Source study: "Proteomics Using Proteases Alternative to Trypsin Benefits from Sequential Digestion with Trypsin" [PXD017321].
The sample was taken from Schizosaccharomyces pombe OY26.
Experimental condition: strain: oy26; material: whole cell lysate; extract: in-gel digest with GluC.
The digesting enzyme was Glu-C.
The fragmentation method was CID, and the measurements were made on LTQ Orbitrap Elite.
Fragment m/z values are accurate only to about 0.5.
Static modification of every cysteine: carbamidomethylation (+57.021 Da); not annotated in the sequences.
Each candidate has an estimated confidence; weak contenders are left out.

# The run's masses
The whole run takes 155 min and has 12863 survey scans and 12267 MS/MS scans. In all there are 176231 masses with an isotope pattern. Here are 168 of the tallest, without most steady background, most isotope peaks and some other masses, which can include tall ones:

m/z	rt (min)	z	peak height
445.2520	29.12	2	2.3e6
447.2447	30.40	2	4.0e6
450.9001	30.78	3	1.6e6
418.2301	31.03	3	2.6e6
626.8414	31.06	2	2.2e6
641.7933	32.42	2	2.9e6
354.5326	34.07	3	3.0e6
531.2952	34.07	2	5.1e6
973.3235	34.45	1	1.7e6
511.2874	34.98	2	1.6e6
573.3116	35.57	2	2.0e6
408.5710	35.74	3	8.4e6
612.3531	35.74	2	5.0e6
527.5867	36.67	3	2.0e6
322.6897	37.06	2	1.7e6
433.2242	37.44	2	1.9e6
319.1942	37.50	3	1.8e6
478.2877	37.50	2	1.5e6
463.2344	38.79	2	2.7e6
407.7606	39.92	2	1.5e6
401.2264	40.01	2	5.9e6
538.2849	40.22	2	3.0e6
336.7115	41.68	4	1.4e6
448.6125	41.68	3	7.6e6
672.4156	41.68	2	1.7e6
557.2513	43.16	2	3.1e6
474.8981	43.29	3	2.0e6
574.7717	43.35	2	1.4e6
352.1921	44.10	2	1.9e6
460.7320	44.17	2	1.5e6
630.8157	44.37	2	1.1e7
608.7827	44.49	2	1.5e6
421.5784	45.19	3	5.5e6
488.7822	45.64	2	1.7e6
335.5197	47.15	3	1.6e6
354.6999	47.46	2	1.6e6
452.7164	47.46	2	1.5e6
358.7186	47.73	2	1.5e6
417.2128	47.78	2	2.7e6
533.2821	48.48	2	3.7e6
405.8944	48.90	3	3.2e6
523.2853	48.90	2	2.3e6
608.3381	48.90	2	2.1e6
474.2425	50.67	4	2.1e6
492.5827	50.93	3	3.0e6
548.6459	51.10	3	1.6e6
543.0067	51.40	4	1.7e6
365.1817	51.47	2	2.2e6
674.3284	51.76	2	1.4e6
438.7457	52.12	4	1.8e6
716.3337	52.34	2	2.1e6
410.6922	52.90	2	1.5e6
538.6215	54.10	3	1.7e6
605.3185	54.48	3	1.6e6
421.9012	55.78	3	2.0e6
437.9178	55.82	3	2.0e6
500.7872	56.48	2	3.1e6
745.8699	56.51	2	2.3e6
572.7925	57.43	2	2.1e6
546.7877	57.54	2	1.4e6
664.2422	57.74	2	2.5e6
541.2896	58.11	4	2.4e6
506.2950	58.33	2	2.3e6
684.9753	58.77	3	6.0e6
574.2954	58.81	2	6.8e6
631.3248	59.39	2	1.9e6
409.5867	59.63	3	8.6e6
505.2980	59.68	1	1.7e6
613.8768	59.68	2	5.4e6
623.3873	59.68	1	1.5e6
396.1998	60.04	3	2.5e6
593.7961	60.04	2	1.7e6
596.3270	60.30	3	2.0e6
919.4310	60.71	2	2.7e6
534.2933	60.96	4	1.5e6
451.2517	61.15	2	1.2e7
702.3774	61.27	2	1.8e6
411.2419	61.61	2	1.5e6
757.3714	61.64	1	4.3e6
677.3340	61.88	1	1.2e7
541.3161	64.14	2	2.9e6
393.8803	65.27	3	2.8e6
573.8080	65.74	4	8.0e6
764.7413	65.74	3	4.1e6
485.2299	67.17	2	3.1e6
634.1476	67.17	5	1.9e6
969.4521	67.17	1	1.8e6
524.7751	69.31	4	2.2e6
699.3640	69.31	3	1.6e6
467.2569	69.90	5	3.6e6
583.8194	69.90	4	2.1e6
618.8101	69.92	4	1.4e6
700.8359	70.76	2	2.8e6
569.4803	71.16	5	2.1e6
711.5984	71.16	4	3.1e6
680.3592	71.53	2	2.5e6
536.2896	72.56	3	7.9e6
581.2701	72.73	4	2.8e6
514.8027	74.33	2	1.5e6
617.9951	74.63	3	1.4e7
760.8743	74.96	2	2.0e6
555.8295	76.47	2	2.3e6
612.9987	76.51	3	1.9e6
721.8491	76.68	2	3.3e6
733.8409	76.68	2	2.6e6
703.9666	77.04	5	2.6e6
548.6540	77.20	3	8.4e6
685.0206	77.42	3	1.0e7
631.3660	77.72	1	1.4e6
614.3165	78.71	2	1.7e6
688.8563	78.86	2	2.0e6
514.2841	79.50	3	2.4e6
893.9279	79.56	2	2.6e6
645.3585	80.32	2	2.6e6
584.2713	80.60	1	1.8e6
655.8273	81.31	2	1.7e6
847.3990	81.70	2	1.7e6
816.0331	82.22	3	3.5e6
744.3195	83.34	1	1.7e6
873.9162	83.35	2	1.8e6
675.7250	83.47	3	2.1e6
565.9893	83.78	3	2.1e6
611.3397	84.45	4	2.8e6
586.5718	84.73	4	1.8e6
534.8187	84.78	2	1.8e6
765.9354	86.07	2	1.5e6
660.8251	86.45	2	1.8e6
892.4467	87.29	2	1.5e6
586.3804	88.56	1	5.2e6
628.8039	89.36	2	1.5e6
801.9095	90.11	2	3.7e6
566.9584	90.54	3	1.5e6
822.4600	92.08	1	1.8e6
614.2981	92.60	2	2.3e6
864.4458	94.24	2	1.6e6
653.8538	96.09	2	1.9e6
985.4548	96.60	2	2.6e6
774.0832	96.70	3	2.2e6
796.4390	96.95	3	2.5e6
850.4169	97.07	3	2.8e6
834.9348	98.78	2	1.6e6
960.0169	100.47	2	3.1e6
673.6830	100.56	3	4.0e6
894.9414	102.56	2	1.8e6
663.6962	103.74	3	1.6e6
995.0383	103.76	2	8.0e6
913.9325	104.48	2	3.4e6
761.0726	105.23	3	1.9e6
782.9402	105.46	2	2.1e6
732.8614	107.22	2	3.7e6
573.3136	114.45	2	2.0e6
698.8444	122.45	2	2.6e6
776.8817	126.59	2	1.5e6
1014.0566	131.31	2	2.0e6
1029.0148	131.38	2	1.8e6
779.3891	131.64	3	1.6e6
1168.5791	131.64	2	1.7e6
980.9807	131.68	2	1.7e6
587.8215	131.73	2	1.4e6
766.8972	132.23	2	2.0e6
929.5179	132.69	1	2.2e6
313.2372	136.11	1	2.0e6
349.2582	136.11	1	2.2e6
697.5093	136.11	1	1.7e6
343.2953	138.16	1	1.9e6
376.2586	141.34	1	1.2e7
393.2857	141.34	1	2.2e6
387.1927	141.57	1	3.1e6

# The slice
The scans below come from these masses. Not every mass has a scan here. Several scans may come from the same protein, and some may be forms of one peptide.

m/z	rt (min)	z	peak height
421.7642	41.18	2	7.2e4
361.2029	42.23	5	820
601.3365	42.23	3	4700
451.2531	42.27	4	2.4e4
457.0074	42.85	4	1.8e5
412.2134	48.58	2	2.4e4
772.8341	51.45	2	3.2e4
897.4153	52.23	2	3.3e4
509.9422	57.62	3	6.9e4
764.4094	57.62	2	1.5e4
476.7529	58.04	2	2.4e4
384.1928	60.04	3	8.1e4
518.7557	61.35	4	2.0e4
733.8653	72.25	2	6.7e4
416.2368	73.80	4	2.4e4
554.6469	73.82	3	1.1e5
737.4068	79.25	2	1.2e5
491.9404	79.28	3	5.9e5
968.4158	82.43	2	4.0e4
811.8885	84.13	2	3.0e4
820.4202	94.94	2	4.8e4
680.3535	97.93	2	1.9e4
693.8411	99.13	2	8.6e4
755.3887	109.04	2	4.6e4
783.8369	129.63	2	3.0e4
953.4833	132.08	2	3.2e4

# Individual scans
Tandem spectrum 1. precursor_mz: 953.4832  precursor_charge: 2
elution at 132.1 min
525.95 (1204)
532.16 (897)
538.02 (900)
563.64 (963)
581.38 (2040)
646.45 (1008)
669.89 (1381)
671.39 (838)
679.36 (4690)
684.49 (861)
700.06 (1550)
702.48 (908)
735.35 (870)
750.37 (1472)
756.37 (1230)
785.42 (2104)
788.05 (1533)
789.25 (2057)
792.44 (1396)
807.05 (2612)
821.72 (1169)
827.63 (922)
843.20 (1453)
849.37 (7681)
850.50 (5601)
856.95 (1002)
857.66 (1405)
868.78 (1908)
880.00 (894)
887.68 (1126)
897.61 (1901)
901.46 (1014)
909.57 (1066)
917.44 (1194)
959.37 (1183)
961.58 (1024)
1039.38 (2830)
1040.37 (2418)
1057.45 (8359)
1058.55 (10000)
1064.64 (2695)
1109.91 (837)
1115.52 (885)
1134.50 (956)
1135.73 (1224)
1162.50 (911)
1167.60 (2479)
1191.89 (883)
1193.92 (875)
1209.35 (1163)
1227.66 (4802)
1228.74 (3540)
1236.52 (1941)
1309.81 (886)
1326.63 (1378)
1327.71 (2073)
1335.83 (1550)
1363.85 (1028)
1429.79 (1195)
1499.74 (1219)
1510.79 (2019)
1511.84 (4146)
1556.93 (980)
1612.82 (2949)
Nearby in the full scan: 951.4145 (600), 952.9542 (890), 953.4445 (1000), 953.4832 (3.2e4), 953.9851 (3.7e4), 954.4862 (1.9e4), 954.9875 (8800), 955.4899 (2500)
Plausible peptides:
1. NAPIFQTADVGIVGDLFE - 0.99
Fragment annotation: 671.39: b6 | 679.36: y6 | 792.44: y7 | 849.37: y8 | 1057.45: b10 | 1134.50: y11 | 1227.66: b12 | 1228.74: b12 M+1 | 1326.63: b13 | 1510.79: y14

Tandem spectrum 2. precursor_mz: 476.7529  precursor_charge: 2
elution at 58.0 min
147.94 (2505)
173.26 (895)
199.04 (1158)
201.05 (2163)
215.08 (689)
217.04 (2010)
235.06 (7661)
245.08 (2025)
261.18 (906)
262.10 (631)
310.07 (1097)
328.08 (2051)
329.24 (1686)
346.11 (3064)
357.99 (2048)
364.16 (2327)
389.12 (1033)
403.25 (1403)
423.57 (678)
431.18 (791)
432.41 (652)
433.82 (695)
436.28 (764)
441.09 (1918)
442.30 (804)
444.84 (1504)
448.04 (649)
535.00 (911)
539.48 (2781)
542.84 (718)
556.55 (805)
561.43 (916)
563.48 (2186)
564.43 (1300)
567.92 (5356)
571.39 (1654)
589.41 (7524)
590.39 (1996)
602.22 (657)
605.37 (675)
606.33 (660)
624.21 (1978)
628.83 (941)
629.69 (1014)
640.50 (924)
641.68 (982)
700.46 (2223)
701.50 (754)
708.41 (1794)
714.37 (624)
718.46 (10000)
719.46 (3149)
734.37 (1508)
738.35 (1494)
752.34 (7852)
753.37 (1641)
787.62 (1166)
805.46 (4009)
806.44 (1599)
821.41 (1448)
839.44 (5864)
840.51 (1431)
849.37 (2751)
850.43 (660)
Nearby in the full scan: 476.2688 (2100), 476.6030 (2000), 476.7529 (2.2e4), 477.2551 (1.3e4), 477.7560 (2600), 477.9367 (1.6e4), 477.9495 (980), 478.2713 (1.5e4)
Plausible peptides:
1. LSKFIESE - 0.99
Fragment annotation: 147.94: y1 | 201.05: b2 | 235.06: y2 | 329.24: b3 | 346.11: y3-18 | 364.16: y3 | 561.43: a5 | 571.39: b5-18 | 589.41: b5 | 590.39: b5 M+1 | 624.21: y5 | 700.46: b6-18 | 718.46: b6 | 719.46: b6 M+1 | 734.37: y6-18 | 752.34: y6 | 753.37: y6 M+1 | 805.46: b7 | 806.44: b7 M+1 | 821.41: y7-18 | 839.44: y7 | 840.51: y7 M+1

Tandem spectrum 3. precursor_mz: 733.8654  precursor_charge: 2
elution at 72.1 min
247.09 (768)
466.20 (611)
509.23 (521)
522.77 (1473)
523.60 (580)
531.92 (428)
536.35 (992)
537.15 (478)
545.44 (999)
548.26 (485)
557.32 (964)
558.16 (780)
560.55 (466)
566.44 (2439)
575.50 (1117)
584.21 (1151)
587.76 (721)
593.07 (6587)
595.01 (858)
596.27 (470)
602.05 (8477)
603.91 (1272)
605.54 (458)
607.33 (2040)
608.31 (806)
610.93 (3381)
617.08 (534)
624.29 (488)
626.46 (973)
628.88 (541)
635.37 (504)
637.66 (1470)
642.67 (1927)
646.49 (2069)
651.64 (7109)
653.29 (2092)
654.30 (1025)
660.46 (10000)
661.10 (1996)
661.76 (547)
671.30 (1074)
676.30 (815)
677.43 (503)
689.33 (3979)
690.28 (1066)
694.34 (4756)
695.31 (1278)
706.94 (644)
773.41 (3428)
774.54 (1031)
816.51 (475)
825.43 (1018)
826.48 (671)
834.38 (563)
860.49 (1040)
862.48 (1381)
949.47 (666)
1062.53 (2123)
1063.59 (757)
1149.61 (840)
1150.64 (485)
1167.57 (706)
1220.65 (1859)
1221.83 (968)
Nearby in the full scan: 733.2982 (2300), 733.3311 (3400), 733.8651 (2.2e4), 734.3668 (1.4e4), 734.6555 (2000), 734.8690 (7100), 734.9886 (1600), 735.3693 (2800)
Plausible peptides:
1. HQGGNLSPASLSAVE - 0.99
Fragment annotation: 247.09: y2 | 466.20: a5 | 575.50: b12^2 | 607.33: b6 | 608.31: b6 M+1 | 610.93: b13^2 | 660.46: b14^2 | 676.30: y7 or b7-18 | 694.34: b7 | 695.31: b7 M+1 | 773.41: y8 | 774.54: y8 M+1 | 834.38: a9 | 860.49: y9 | 862.48: b9 | 949.47: b10 | 1062.53: b11 | 1063.59: b11 M+1 | 1149.61: b12 | 1150.64: b12 M+1 | 1220.65: b13 | 1221.83: b13 M+1

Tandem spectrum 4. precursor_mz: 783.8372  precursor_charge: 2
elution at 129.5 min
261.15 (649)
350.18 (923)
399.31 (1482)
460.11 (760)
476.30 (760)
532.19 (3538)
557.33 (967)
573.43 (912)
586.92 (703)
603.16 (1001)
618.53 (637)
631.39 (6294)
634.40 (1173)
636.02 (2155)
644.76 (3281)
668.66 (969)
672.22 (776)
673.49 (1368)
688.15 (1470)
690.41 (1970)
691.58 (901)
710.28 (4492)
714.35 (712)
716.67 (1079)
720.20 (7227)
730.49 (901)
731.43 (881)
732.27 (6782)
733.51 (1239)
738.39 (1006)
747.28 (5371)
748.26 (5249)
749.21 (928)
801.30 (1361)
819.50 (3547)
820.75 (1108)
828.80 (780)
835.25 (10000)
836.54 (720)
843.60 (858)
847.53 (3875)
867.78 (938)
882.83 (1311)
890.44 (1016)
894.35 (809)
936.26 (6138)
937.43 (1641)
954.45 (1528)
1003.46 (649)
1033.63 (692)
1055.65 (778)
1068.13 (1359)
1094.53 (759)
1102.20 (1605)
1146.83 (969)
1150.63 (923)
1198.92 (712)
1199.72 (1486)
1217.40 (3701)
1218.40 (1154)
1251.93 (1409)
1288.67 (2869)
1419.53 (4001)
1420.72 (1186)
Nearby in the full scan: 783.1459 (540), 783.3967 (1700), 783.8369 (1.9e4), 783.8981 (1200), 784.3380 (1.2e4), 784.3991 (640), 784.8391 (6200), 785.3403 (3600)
Plausible peptides:
1. (+42.01)-AAMTDVTDPSSVAME - 0.99
Fragment annotation: 261.15: y2-18 | 350.18: y3 | 399.31: b4-18 | 532.19: b5 | 603.16: a6 | 631.39: b6 | 714.35: b7-18 | 720.20: y7 | 732.27: b7 | 835.25: y8 | 847.53: b8 | 936.26: y9 | 937.43: y9 M+1 | 1003.46: a10 | 1150.63: y11 | 1217.40: b12 | 1218.40: b12 M+1 | 1288.67: b13 | 1419.53: b14 | 1420.72: b14 M+1

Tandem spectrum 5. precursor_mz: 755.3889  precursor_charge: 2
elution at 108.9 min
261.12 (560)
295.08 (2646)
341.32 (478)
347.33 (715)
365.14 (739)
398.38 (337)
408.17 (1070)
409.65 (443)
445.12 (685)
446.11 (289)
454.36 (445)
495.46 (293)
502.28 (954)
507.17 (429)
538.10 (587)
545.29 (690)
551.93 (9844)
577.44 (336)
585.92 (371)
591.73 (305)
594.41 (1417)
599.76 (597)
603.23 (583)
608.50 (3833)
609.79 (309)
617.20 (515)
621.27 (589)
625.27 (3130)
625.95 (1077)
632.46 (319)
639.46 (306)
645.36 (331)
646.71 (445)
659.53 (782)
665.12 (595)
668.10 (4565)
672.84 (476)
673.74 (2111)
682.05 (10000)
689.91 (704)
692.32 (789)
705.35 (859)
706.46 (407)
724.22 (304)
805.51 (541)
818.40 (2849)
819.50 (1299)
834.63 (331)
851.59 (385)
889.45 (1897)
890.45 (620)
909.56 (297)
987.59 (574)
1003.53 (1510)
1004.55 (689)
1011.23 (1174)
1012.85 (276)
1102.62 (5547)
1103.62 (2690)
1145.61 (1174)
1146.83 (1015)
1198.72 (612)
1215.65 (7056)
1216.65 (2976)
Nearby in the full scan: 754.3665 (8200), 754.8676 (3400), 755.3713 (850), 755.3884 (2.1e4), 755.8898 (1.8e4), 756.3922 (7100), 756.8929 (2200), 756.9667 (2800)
Plausible peptides:
1. HNIPDQIANVLFE - 0.99
Fragment annotation: 295.08: y2 | 347.33: b3-18 | 365.14: b3 | 408.17: y3 | 502.28: b9^2 | 507.17: y4 | 551.93: b10^2 | 603.23: y5-18 | 608.50: b11^2 | 621.27: y5 | 682.05: b12^2 | 692.32: y6 | 705.35: b6 | 706.46: b6 M+1 | 805.51: y7 | 818.40: b7 | 819.50: b7 M+1 | 889.45: b8 | 890.45: b8 M+1 | 1003.53: b9 | 1004.55: b9 M+1 | 1102.62: b10 | 1103.62: b10 M+1 | 1145.61: y10 | 1198.72: b11-17 | 1215.65: b11 | 1216.65: b11 M+1

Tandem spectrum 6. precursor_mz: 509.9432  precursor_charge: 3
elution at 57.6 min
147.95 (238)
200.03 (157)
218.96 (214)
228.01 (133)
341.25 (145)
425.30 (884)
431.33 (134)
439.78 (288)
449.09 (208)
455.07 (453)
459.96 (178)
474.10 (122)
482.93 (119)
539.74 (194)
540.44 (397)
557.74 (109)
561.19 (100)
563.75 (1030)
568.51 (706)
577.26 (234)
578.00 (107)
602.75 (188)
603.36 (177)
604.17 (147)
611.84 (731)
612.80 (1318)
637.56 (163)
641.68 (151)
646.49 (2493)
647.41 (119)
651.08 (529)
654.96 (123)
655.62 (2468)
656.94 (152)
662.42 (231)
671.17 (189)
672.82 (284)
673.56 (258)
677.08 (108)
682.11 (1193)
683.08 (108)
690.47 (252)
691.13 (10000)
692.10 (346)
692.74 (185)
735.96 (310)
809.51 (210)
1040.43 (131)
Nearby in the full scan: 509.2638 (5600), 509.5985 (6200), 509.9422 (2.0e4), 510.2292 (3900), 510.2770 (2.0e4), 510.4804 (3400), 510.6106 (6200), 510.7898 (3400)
Plausible peptides:
1. NIIKNARPDLSSAE - 0.90
Fragment annotation: 147.95: y1 | 218.96: y2 | 568.51: b10^2 | 611.84: b11^2 | 646.49: b12-18^2 | 651.08: y12^2 | 655.62: b12^2 | 682.11: b13-18^2 | 691.13: b13^2

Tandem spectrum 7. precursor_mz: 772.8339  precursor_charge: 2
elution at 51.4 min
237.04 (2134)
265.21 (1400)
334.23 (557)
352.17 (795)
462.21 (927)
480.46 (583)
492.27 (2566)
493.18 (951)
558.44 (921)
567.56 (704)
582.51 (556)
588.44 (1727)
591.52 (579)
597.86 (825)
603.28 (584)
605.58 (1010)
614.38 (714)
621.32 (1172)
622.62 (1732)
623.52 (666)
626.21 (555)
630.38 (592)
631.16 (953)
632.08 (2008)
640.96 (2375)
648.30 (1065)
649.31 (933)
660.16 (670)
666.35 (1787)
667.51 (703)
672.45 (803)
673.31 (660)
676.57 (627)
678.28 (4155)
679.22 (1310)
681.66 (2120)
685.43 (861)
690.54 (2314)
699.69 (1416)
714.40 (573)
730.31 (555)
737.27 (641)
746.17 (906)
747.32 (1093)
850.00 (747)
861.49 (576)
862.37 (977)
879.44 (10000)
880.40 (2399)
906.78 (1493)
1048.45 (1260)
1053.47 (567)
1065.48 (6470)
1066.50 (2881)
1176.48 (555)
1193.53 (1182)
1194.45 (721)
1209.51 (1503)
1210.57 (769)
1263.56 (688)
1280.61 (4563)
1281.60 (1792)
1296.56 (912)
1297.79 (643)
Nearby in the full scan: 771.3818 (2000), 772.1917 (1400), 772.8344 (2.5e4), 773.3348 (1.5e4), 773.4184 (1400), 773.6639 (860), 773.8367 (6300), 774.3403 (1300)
Plausible peptides:
1. TYSQWNSGERSTE - 0.99
Fragment annotation: 237.04: a2 | 265.21: b2 | 334.23: b3-18 | 352.17: b3 | 462.21: b4-18 | 492.27: y4 | 493.18: y4 M+1 | 588.44: y10-18^2 | 603.28: y5-18 | 621.32: y5 | 640.96: y11^2 | 648.30: b5-18 | 666.35: b5 | 667.51: b5 M+1 | 678.28: y6 | 679.22: y6 M+1 | 747.32: y7-18 | 861.49: y8-18 | 862.37: y8-17 | 879.44: y8 | 880.40: y8 M+1 | 1048.45: y9-17 | 1053.47: b9 | 1065.48: y9 | 1066.50: y9 M+1 | 1176.48: y10-17 | 1193.53: y10 | 1194.45: y10 M+1 | 1209.51: b10 | 1210.57: b10 M+1 | 1263.56: y11-17 | 1280.61: y11 | 1281.60: y11 M+1 | 1296.56: b11

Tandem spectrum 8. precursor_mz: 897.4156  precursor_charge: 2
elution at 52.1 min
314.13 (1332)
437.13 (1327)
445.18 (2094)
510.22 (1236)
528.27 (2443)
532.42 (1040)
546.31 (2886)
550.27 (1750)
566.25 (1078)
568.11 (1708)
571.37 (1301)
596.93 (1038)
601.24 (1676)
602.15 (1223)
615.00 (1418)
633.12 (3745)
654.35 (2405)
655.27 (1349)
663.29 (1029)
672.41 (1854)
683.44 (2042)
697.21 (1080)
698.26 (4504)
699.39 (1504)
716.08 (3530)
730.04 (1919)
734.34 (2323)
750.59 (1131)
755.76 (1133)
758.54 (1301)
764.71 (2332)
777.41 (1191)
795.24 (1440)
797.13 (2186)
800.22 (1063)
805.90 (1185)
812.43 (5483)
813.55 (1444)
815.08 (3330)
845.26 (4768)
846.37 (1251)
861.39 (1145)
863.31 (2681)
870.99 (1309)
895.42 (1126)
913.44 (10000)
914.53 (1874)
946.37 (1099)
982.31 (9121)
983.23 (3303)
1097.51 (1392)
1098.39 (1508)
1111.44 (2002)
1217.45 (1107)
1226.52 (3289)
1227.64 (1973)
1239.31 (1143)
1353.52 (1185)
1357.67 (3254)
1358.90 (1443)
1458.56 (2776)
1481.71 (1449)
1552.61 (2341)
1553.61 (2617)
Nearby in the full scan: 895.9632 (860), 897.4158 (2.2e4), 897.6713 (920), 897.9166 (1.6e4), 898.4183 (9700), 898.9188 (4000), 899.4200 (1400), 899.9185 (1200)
Plausible peptides:
1. LQAKNQETPSEMTSTE - 0.99
Fragment annotation: 437.13: y4 | 550.27: y5-18 | 568.11: y5 | 683.44: b6 | 697.21: y6 | 730.04: b13^2 | 795.24: b7-17 | 812.43: b7 | 813.55: b7 M+1 | 863.31: y8-18 | 895.42: b8-18 | 913.44: b8 | 914.53: b8 M+1 | 982.31: y9 | 983.23: y9 M+1 | 1097.51: b10 | 1111.44: y10 | 1226.52: b11 | 1227.64: b11 M+1 | 1239.31: y11 | 1353.52: y12 | 1357.67: b12 | 1458.56: b13 | 1481.71: y13 | 1552.61: y14 | 1553.61: y14 M+1

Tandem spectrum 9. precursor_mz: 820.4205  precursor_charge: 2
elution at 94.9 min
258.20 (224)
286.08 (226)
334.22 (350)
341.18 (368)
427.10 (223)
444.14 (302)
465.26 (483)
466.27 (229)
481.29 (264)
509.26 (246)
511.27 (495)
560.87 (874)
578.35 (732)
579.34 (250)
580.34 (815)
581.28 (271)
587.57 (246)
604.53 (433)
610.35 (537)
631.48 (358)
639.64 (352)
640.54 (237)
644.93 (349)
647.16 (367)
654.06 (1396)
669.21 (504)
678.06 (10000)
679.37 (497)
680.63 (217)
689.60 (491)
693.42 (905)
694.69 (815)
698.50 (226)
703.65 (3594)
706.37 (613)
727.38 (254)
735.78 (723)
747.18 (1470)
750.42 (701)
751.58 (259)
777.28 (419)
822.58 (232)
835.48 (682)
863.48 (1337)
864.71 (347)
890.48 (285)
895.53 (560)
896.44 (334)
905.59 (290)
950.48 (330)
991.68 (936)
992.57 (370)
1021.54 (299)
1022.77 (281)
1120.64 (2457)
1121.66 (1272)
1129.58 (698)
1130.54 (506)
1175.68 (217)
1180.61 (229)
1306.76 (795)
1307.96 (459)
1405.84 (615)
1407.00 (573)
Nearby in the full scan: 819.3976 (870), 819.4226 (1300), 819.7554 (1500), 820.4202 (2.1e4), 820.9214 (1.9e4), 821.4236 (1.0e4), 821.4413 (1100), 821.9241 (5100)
Plausible peptides:
1. GIDPKPAALQEWVSE - 0.99
Fragment annotation: 258.20: a3 | 286.08: b3 | 334.22: y3 | 511.27: b5 | 560.87: b11^2 | 580.34: a6 | 654.06: b12^2 | 678.06: y12^2 | 679.37: b7 | 703.65: b13^2 | 747.18: b14^2 | 750.42: b8 | 751.58: b8 M+1 | 777.28: y6 | 863.48: b9 | 890.48: y7 | 991.68: b10 | 992.57: b10 M+1 | 1120.64: b11 | 1121.66: b11 M+1 | 1129.58: y10 | 1130.54: y10 M+1 | 1306.76: b12 | 1405.84: b13 | 1407.00: b13 M+1

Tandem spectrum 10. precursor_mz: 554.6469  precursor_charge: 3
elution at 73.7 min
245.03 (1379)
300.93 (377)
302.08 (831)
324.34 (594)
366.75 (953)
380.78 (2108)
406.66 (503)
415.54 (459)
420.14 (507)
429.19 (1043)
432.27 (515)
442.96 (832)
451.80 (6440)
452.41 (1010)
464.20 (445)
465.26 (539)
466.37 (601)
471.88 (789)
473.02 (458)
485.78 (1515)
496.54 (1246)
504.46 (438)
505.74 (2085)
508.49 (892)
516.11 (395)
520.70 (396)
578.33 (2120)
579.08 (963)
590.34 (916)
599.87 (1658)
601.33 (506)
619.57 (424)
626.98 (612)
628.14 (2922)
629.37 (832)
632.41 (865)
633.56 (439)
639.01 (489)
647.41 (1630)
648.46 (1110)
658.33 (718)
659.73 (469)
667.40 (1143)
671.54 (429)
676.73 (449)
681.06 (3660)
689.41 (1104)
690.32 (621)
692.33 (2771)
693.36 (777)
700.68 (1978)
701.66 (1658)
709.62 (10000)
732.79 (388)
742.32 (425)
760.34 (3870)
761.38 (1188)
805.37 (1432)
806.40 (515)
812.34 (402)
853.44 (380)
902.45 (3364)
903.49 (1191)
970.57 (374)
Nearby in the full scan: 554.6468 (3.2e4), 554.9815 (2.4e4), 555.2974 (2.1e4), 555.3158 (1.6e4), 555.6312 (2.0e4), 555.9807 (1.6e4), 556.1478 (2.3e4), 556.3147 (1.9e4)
Plausible peptides:
1. AGKKFDLPLKVYGPE - 0.99
Fragment annotation: 245.03: y2 | 302.08: y3 | 380.78: b7^2 | 429.19: b8^2 | 451.80: y8^2 | 465.26: y4 | 485.78: b9^2 | 508.49: y9^2 | 590.34: b11-18^2 | 647.41: b6 | 681.06: b12^2 | 692.33: y6 | 693.36: y6 M+1 | 709.62: b13^2 | 760.34: b7 | 761.38: b7 M+1 | 805.37: y7 | 806.40: y7 M+1 | 902.45: y8 | 903.49: y8 M+1 | 970.57: b9

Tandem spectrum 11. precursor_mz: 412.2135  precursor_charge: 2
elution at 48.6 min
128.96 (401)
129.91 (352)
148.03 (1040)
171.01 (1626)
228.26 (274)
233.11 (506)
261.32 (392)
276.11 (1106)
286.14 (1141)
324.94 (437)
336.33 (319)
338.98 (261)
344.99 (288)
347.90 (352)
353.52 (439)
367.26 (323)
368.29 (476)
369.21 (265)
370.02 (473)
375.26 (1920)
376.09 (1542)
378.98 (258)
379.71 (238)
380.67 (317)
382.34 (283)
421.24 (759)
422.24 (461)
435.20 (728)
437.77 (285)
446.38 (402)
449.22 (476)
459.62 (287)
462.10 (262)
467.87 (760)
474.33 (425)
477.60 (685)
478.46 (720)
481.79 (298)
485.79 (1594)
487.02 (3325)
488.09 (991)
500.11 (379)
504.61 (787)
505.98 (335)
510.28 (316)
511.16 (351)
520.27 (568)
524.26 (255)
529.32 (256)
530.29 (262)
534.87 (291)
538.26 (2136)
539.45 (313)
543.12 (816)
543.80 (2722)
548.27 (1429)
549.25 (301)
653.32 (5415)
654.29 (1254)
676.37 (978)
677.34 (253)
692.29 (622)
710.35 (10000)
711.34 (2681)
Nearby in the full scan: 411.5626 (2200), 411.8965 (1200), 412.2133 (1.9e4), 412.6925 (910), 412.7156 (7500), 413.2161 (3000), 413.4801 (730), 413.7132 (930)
Plausible peptides:
1. IGDYVKE - 0.98
Fragment annotation: 148.03: y1 | 171.01: b2 | 276.11: y2 | 286.14: b3 | 375.26: y3 | 421.24: a4 | 449.22: b4 | 530.29: b5-18 | 538.26: y4 | 539.45: y4 M+1 | 548.27: b5 | 549.25: b5 M+1 | 653.32: y5 | 654.29: y5 M+1 | 676.37: b6 | 677.34: b6 M+1 | 692.29: y6-18 | 710.35: y6 | 711.34: y6 M+1

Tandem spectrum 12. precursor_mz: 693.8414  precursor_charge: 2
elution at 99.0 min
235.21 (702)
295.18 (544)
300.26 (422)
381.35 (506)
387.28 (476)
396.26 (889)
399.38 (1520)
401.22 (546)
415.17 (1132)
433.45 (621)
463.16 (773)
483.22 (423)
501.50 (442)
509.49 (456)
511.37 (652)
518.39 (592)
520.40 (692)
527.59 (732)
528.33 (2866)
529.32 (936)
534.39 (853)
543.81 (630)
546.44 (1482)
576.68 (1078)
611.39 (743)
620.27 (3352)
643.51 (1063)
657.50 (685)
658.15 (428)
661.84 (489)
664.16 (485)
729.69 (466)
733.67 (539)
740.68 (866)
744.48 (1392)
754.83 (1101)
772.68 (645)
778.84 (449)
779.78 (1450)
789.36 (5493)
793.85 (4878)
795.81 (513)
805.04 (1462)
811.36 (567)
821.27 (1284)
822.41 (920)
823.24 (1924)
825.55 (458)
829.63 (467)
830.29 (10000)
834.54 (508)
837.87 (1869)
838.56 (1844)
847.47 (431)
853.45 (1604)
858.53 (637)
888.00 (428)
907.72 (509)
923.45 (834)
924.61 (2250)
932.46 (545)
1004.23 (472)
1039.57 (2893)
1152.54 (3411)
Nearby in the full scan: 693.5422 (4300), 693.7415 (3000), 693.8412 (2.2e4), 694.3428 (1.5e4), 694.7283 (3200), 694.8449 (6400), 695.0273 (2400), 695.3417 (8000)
Plausible peptides:
1. (+42.01)-ADATKNPIADLSE - 0.99
Fragment annotation: 235.21: y2 | 300.26: b3 | 401.22: b4 | 463.16: y4 | 511.37: b5-18 | 534.39: y5 | 620.27: b12^2 | 643.51: b6 | 744.48: y7 | 825.55: a8 | 853.45: b8 | 858.53: y8 | 924.61: b9 | 1039.57: b10 | 1152.54: b11

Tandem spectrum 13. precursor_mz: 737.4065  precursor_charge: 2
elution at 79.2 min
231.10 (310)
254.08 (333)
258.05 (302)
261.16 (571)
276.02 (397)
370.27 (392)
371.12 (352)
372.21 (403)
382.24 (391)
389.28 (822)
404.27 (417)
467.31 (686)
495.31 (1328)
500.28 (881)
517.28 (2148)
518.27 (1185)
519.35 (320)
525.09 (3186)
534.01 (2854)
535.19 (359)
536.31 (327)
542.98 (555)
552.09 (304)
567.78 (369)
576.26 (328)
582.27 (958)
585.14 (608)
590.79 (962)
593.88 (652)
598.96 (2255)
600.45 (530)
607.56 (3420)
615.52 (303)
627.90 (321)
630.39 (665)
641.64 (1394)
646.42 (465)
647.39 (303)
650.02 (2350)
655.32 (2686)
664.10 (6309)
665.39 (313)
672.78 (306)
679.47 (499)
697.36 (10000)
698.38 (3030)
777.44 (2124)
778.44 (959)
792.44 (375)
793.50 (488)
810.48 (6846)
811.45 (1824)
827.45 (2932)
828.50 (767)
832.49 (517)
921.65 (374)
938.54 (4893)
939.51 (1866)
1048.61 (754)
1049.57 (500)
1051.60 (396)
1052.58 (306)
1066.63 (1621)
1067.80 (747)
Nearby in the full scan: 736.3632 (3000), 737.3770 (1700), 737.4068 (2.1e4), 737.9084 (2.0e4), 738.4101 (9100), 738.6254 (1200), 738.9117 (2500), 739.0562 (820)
Plausible peptides:
1. PRQISDIKQFLE - 0.99
Fragment annotation: 254.08: b2 | 261.16: y2 | 382.24: b3 | 389.28: y6^2 | 467.31: a4 | 495.31: b4 | 534.01: b9^2 | 536.31: y4 | 582.27: b5 | 607.56: b10^2 | 646.42: y5-18 | 664.10: b11^2 | 697.36: b6 | 698.38: b6 M+1 | 777.44: y6 | 778.44: y6 M+1 | 792.44: b7-18 | 793.50: b7-17 | 810.48: b7 | 811.45: b7 M+1 | 938.54: b8 | 939.51: b8 M+1 | 1048.61: b9-18 | 1066.63: b9 | 1067.80: b9 M+1

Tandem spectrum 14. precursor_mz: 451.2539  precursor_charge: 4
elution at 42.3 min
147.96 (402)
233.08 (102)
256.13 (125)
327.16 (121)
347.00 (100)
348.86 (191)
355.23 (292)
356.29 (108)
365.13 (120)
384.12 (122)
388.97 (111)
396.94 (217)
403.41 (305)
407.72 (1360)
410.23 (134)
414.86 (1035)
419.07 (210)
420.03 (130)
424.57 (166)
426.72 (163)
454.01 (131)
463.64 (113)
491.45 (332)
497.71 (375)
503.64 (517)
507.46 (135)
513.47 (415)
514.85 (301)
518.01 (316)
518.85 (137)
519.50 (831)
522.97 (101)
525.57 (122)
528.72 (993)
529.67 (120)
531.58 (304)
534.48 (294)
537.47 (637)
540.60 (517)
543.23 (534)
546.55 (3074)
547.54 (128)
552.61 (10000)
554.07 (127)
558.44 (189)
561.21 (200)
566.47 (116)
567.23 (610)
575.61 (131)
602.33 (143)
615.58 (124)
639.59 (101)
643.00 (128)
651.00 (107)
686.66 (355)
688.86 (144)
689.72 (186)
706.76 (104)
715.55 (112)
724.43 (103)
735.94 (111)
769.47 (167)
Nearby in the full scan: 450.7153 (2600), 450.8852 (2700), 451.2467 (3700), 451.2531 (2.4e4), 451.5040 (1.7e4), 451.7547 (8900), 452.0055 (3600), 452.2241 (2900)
Plausible peptides:
1. RVVAGGRPLKDKETFE - 0.99
Fragment annotation: 147.96: y1 | 355.23: b3 | 518.01: b10^2 | 546.55: b15-18^3 | 552.61: b15^3

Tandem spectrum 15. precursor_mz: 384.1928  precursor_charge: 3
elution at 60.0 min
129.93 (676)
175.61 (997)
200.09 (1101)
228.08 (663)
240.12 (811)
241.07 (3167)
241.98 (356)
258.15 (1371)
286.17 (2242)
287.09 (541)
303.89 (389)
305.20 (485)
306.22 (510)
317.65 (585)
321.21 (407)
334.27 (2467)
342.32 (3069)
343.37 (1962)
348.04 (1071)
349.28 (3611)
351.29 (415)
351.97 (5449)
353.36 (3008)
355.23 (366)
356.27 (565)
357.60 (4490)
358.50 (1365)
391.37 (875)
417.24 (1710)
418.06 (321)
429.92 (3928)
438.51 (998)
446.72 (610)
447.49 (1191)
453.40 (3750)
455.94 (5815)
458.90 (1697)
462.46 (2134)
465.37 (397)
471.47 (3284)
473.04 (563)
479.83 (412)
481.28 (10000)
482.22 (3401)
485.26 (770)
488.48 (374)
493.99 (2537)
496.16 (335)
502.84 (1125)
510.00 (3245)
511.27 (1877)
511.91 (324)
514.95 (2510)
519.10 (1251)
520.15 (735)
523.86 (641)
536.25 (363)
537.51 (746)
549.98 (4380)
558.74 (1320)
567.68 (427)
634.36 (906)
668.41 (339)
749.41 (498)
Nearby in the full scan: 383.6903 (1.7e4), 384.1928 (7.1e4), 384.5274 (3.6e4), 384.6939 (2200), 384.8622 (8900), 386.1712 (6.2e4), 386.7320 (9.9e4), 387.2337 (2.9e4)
Plausible peptides: no reliable match

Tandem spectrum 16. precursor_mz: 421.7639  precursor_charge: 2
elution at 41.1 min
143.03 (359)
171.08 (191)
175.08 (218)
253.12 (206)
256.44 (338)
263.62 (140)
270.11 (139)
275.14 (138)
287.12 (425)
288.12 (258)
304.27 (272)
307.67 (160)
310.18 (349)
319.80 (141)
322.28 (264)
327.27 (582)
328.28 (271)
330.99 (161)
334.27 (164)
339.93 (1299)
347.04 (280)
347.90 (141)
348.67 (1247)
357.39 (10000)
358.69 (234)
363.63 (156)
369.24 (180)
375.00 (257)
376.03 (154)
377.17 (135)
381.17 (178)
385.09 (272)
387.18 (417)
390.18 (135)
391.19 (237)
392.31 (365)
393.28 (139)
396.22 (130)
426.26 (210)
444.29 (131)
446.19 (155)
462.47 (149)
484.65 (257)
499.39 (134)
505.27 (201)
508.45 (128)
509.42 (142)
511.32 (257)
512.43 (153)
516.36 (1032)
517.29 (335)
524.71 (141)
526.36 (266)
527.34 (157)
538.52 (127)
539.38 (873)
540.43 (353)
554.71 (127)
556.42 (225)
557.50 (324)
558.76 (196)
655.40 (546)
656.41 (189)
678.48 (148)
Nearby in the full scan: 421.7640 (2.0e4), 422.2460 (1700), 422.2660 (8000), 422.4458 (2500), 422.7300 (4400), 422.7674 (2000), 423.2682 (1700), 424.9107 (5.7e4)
Plausible peptides:
1. GLRVIRE - 0.95
Fragment annotation: 143.03: a2 | 287.12: y2-17 | 304.27: y2 | 310.18: b3-17 | 327.27: b3 | 348.67: b6^2 | 426.26: b4 | 516.36: y4 | 517.29: y4 M+1 | 539.38: b5 | 540.43: b5 M+1 | 655.40: y5-17 | 656.41: y5-17 M+1

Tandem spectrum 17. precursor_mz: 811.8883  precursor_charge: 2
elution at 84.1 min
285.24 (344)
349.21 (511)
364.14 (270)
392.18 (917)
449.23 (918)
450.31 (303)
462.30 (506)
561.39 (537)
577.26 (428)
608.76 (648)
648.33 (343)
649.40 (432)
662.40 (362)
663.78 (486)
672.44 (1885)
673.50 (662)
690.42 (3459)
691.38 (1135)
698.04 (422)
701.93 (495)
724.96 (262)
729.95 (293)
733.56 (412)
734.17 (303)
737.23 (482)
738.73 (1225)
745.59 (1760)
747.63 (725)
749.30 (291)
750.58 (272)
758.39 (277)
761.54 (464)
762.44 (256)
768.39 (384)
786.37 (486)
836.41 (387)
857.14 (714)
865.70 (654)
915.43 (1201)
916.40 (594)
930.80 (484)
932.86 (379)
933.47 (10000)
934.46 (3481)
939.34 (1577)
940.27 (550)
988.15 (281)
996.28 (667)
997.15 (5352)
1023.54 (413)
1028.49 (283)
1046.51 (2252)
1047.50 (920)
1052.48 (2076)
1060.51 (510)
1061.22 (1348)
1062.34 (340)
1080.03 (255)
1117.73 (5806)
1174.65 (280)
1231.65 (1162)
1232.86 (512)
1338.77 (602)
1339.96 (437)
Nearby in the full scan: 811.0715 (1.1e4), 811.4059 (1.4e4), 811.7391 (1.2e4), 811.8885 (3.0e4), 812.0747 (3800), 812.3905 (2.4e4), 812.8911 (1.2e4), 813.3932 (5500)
Plausible peptides:
1. (+42.01)-SVYGKIPSTSFEHE - 0.99
Fragment annotation: 285.24: y2 | 364.14: a3 | 392.18: b3 | 449.23: b4 | 450.31: b4 M+1 | 561.39: y4 | 577.26: b5 | 648.33: y5 | 662.40: a6 | 672.44: b6-18 | 690.42: b6 | 691.38: b6 M+1 | 698.04: y12^2 | 738.73: b13^2 or y13-18^2 | 749.30: y6 | 836.41: y7 | 915.43: y8-18 | 916.40: y8-18 M+1 | 933.47: y8 | 934.46: y8 M+1 | 1028.49: y9-18 | 1046.51: y9 | 1047.50: y9 M+1 | 1174.65: y10 | 1231.65: y11 | 1338.77: b12 | 1339.96: b12 M+1

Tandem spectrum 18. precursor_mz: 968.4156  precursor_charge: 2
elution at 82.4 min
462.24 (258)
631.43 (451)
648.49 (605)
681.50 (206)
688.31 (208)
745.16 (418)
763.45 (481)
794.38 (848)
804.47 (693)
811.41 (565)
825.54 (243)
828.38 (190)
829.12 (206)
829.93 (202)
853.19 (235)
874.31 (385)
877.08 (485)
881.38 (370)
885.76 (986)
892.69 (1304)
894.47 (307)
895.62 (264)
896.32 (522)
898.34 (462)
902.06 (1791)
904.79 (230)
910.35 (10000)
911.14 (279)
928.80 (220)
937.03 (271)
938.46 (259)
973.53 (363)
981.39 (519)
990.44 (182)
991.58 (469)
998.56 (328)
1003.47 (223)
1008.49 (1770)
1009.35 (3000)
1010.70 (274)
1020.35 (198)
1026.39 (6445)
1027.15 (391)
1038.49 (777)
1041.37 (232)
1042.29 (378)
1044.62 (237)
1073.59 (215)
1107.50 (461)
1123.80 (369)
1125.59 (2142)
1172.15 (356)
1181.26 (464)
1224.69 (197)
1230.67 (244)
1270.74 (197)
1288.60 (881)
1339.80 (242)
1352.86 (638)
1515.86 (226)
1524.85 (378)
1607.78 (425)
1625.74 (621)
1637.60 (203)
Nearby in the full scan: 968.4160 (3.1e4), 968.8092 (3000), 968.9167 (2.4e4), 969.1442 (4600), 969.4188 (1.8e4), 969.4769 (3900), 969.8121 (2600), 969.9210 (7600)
Plausible peptides:
1. LANYGEYSGAPTDGQTYE - 0.99
Fragment annotation: 462.24: b4 | 631.43: b6-17 | 648.49: b6 | 794.38: b7-17 | 811.41: b7 | 881.38: b8-17 | 898.34: b8 | 910.35: y8 | 938.46: b9-17 | 981.39: y9 | 998.56: a10 | 1008.49: b10-18 | 1009.35: b10-17 | 1020.35: y10-18 | 1026.39: b10 | 1038.49: y10 | 1107.50: y11-18 | 1125.59: y11 | 1224.69: b12 | 1288.60: y12 | 1339.80: b13 | 1524.85: b15 | 1607.78: b16-18 | 1625.74: b16 | 1637.60: y15

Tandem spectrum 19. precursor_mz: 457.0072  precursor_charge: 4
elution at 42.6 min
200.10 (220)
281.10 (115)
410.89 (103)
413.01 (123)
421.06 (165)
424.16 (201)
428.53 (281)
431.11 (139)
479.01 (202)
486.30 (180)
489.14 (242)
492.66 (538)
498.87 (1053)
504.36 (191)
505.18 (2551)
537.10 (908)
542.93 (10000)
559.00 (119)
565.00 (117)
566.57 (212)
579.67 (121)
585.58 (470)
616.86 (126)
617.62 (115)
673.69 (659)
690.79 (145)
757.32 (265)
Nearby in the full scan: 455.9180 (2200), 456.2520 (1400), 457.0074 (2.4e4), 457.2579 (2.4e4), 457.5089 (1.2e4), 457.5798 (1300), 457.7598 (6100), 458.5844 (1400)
Plausible peptides: unknown

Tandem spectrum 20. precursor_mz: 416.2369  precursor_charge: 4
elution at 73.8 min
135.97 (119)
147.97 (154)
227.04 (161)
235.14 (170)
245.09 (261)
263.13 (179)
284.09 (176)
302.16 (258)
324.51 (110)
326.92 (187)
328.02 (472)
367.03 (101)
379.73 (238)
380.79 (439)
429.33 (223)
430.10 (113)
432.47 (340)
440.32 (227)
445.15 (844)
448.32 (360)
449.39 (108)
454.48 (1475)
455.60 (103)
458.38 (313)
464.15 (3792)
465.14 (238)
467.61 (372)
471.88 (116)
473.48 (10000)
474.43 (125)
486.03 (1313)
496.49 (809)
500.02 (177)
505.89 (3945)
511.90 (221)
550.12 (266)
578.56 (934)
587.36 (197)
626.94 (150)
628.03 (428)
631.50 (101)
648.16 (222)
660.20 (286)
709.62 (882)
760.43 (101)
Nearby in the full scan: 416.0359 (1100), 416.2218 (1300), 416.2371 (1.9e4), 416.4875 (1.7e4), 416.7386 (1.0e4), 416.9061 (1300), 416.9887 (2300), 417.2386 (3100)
Same neutral mass as scan 10, in a different charge state and at about the same time. Recurring here: that scan's b7^2, b8^2, b9^2, b13^2, y2 and y3.
Plausible peptides:
1. AGKKFDLPLKVYGPE - 0.99
Fragment annotation: 245.09: y2 | 302.16: y3 | 380.79: b7^2 | 429.33: b8^2 | 454.48: b12^3 | 473.48: b13^3 | 486.03: b9^2 | 505.89: b14^3 | 550.12: b10^2 | 709.62: b13^2

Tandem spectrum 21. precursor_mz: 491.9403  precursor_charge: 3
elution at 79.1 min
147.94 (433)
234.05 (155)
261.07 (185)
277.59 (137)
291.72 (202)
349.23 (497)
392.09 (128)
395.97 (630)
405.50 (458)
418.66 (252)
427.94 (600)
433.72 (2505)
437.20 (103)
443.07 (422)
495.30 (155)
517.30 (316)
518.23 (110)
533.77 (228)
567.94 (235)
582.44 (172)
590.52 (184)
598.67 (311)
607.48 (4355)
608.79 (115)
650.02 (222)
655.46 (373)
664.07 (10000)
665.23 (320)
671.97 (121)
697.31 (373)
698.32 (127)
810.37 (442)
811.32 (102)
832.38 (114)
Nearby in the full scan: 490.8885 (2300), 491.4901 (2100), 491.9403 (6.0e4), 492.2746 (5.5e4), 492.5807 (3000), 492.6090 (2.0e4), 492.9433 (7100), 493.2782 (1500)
Same neutral mass as scan 13, in a different charge state and at about the same time. The peaks in common include scan 13's b6, b7, b9^2 and b10^2.
Plausible peptides:
1. PRQISDIKQFLE - 0.99
Fragment annotation: 147.94: y1 | 291.72: b5^2 | 349.23: b6^2 | 533.77: b9^2 | 607.48: b10^2 | 664.07: b11^2 or y5 | 697.31: b6 | 698.32: b6 M+1 | 810.37: b7 | 811.32: b7 M+1

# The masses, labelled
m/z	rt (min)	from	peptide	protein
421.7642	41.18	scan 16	GLRVIRE	SPAC22A12.16
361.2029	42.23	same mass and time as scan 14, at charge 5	RVVAGGRPLKDKETFE	SPAC27D7.06
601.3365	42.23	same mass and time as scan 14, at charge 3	RVVAGGRPLKDKETFE	SPAC27D7.06
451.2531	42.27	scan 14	RVVAGGRPLKDKETFE	SPAC27D7.06
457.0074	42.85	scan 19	unknown	-
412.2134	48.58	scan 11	IGDYVKE	SPCC663.15c
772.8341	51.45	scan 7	TYSQWNSGERSTE	tpp1
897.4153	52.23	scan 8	LQAKNQETPSEMTSTE	SPCC663.15c
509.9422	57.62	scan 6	NIIKNARPDLSSAE	SPAC27D7.06
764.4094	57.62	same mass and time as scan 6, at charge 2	NIIKNARPDLSSAE	SPAC27D7.06
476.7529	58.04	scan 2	LSKFIESE	tim8
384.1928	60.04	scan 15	unknown	-
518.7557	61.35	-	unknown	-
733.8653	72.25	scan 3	HQGGNLSPASLSAVE	SPAC27D7.06
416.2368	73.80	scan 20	AGKKFDLPLKVYGPE	SPAC22A12.16
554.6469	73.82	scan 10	AGKKFDLPLKVYGPE	SPAC22A12.16
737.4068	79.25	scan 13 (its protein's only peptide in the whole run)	PRQISDIKQFLE	rpl3801 (rests on one peptide)
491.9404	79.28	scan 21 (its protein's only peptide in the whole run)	PRQISDIKQFLE	rpl3801 (rests on one peptide)
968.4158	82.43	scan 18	LANYGEYSGAPTDGQTYE	SPAC22A12.16
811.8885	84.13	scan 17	(+42.01)-SVYGKIPSTSFEHE	tpp1
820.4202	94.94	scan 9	GIDPKPAALQEWVSE	SPAC27D7.06
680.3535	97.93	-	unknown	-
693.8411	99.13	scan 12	(+42.01)-ADATKNPIADLSE	tim8
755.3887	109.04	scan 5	HNIPDQIANVLFE	SPAC27D7.06
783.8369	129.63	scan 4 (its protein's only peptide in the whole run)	(+42.01)-AAMTDVTDPSSVAME	rpc19 (rests on one peptide)
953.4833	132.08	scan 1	NAPIFQTADVGIVGDLFE	SPAC27D7.06

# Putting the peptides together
- Scans 1, 3, 5, 6, 9 and 14: 6 peptides of Probable electron transfer flavoprotein subunit alpha, mitochondrial (SPAC27D7.06, P78790). These scans cover residues 36-50, 95-107, 198-242 and 315-332 of its 341 residues.
- Scans 2 and 12: 2 peptides of Mitochondrial import inner membrane translocase subunit tim8 (tim8, Q09783). These scans cover residues 2-14 and 20-27 of its 98 residues.
- Scans 7 and 17: 2 peptides of Trehalose-phosphatase (tpp1, P78875). These scans cover residues 2-15 and 121-133 of its 817 residues.
- Scans 8 and 11: 2 peptides of Uncharacterized protein C663.15c (SPCC663.15c, O74521). These scans cover residues 584-590 and 663-678 of its 678 residues.
- Scans 10, 16, 18 and 20: 3 peptides of Probable ATP-citrate synthase subunit 2 (SPAC22A12.16, O13907). These scans cover residues 361-378 and 448-469 of its 492 residues.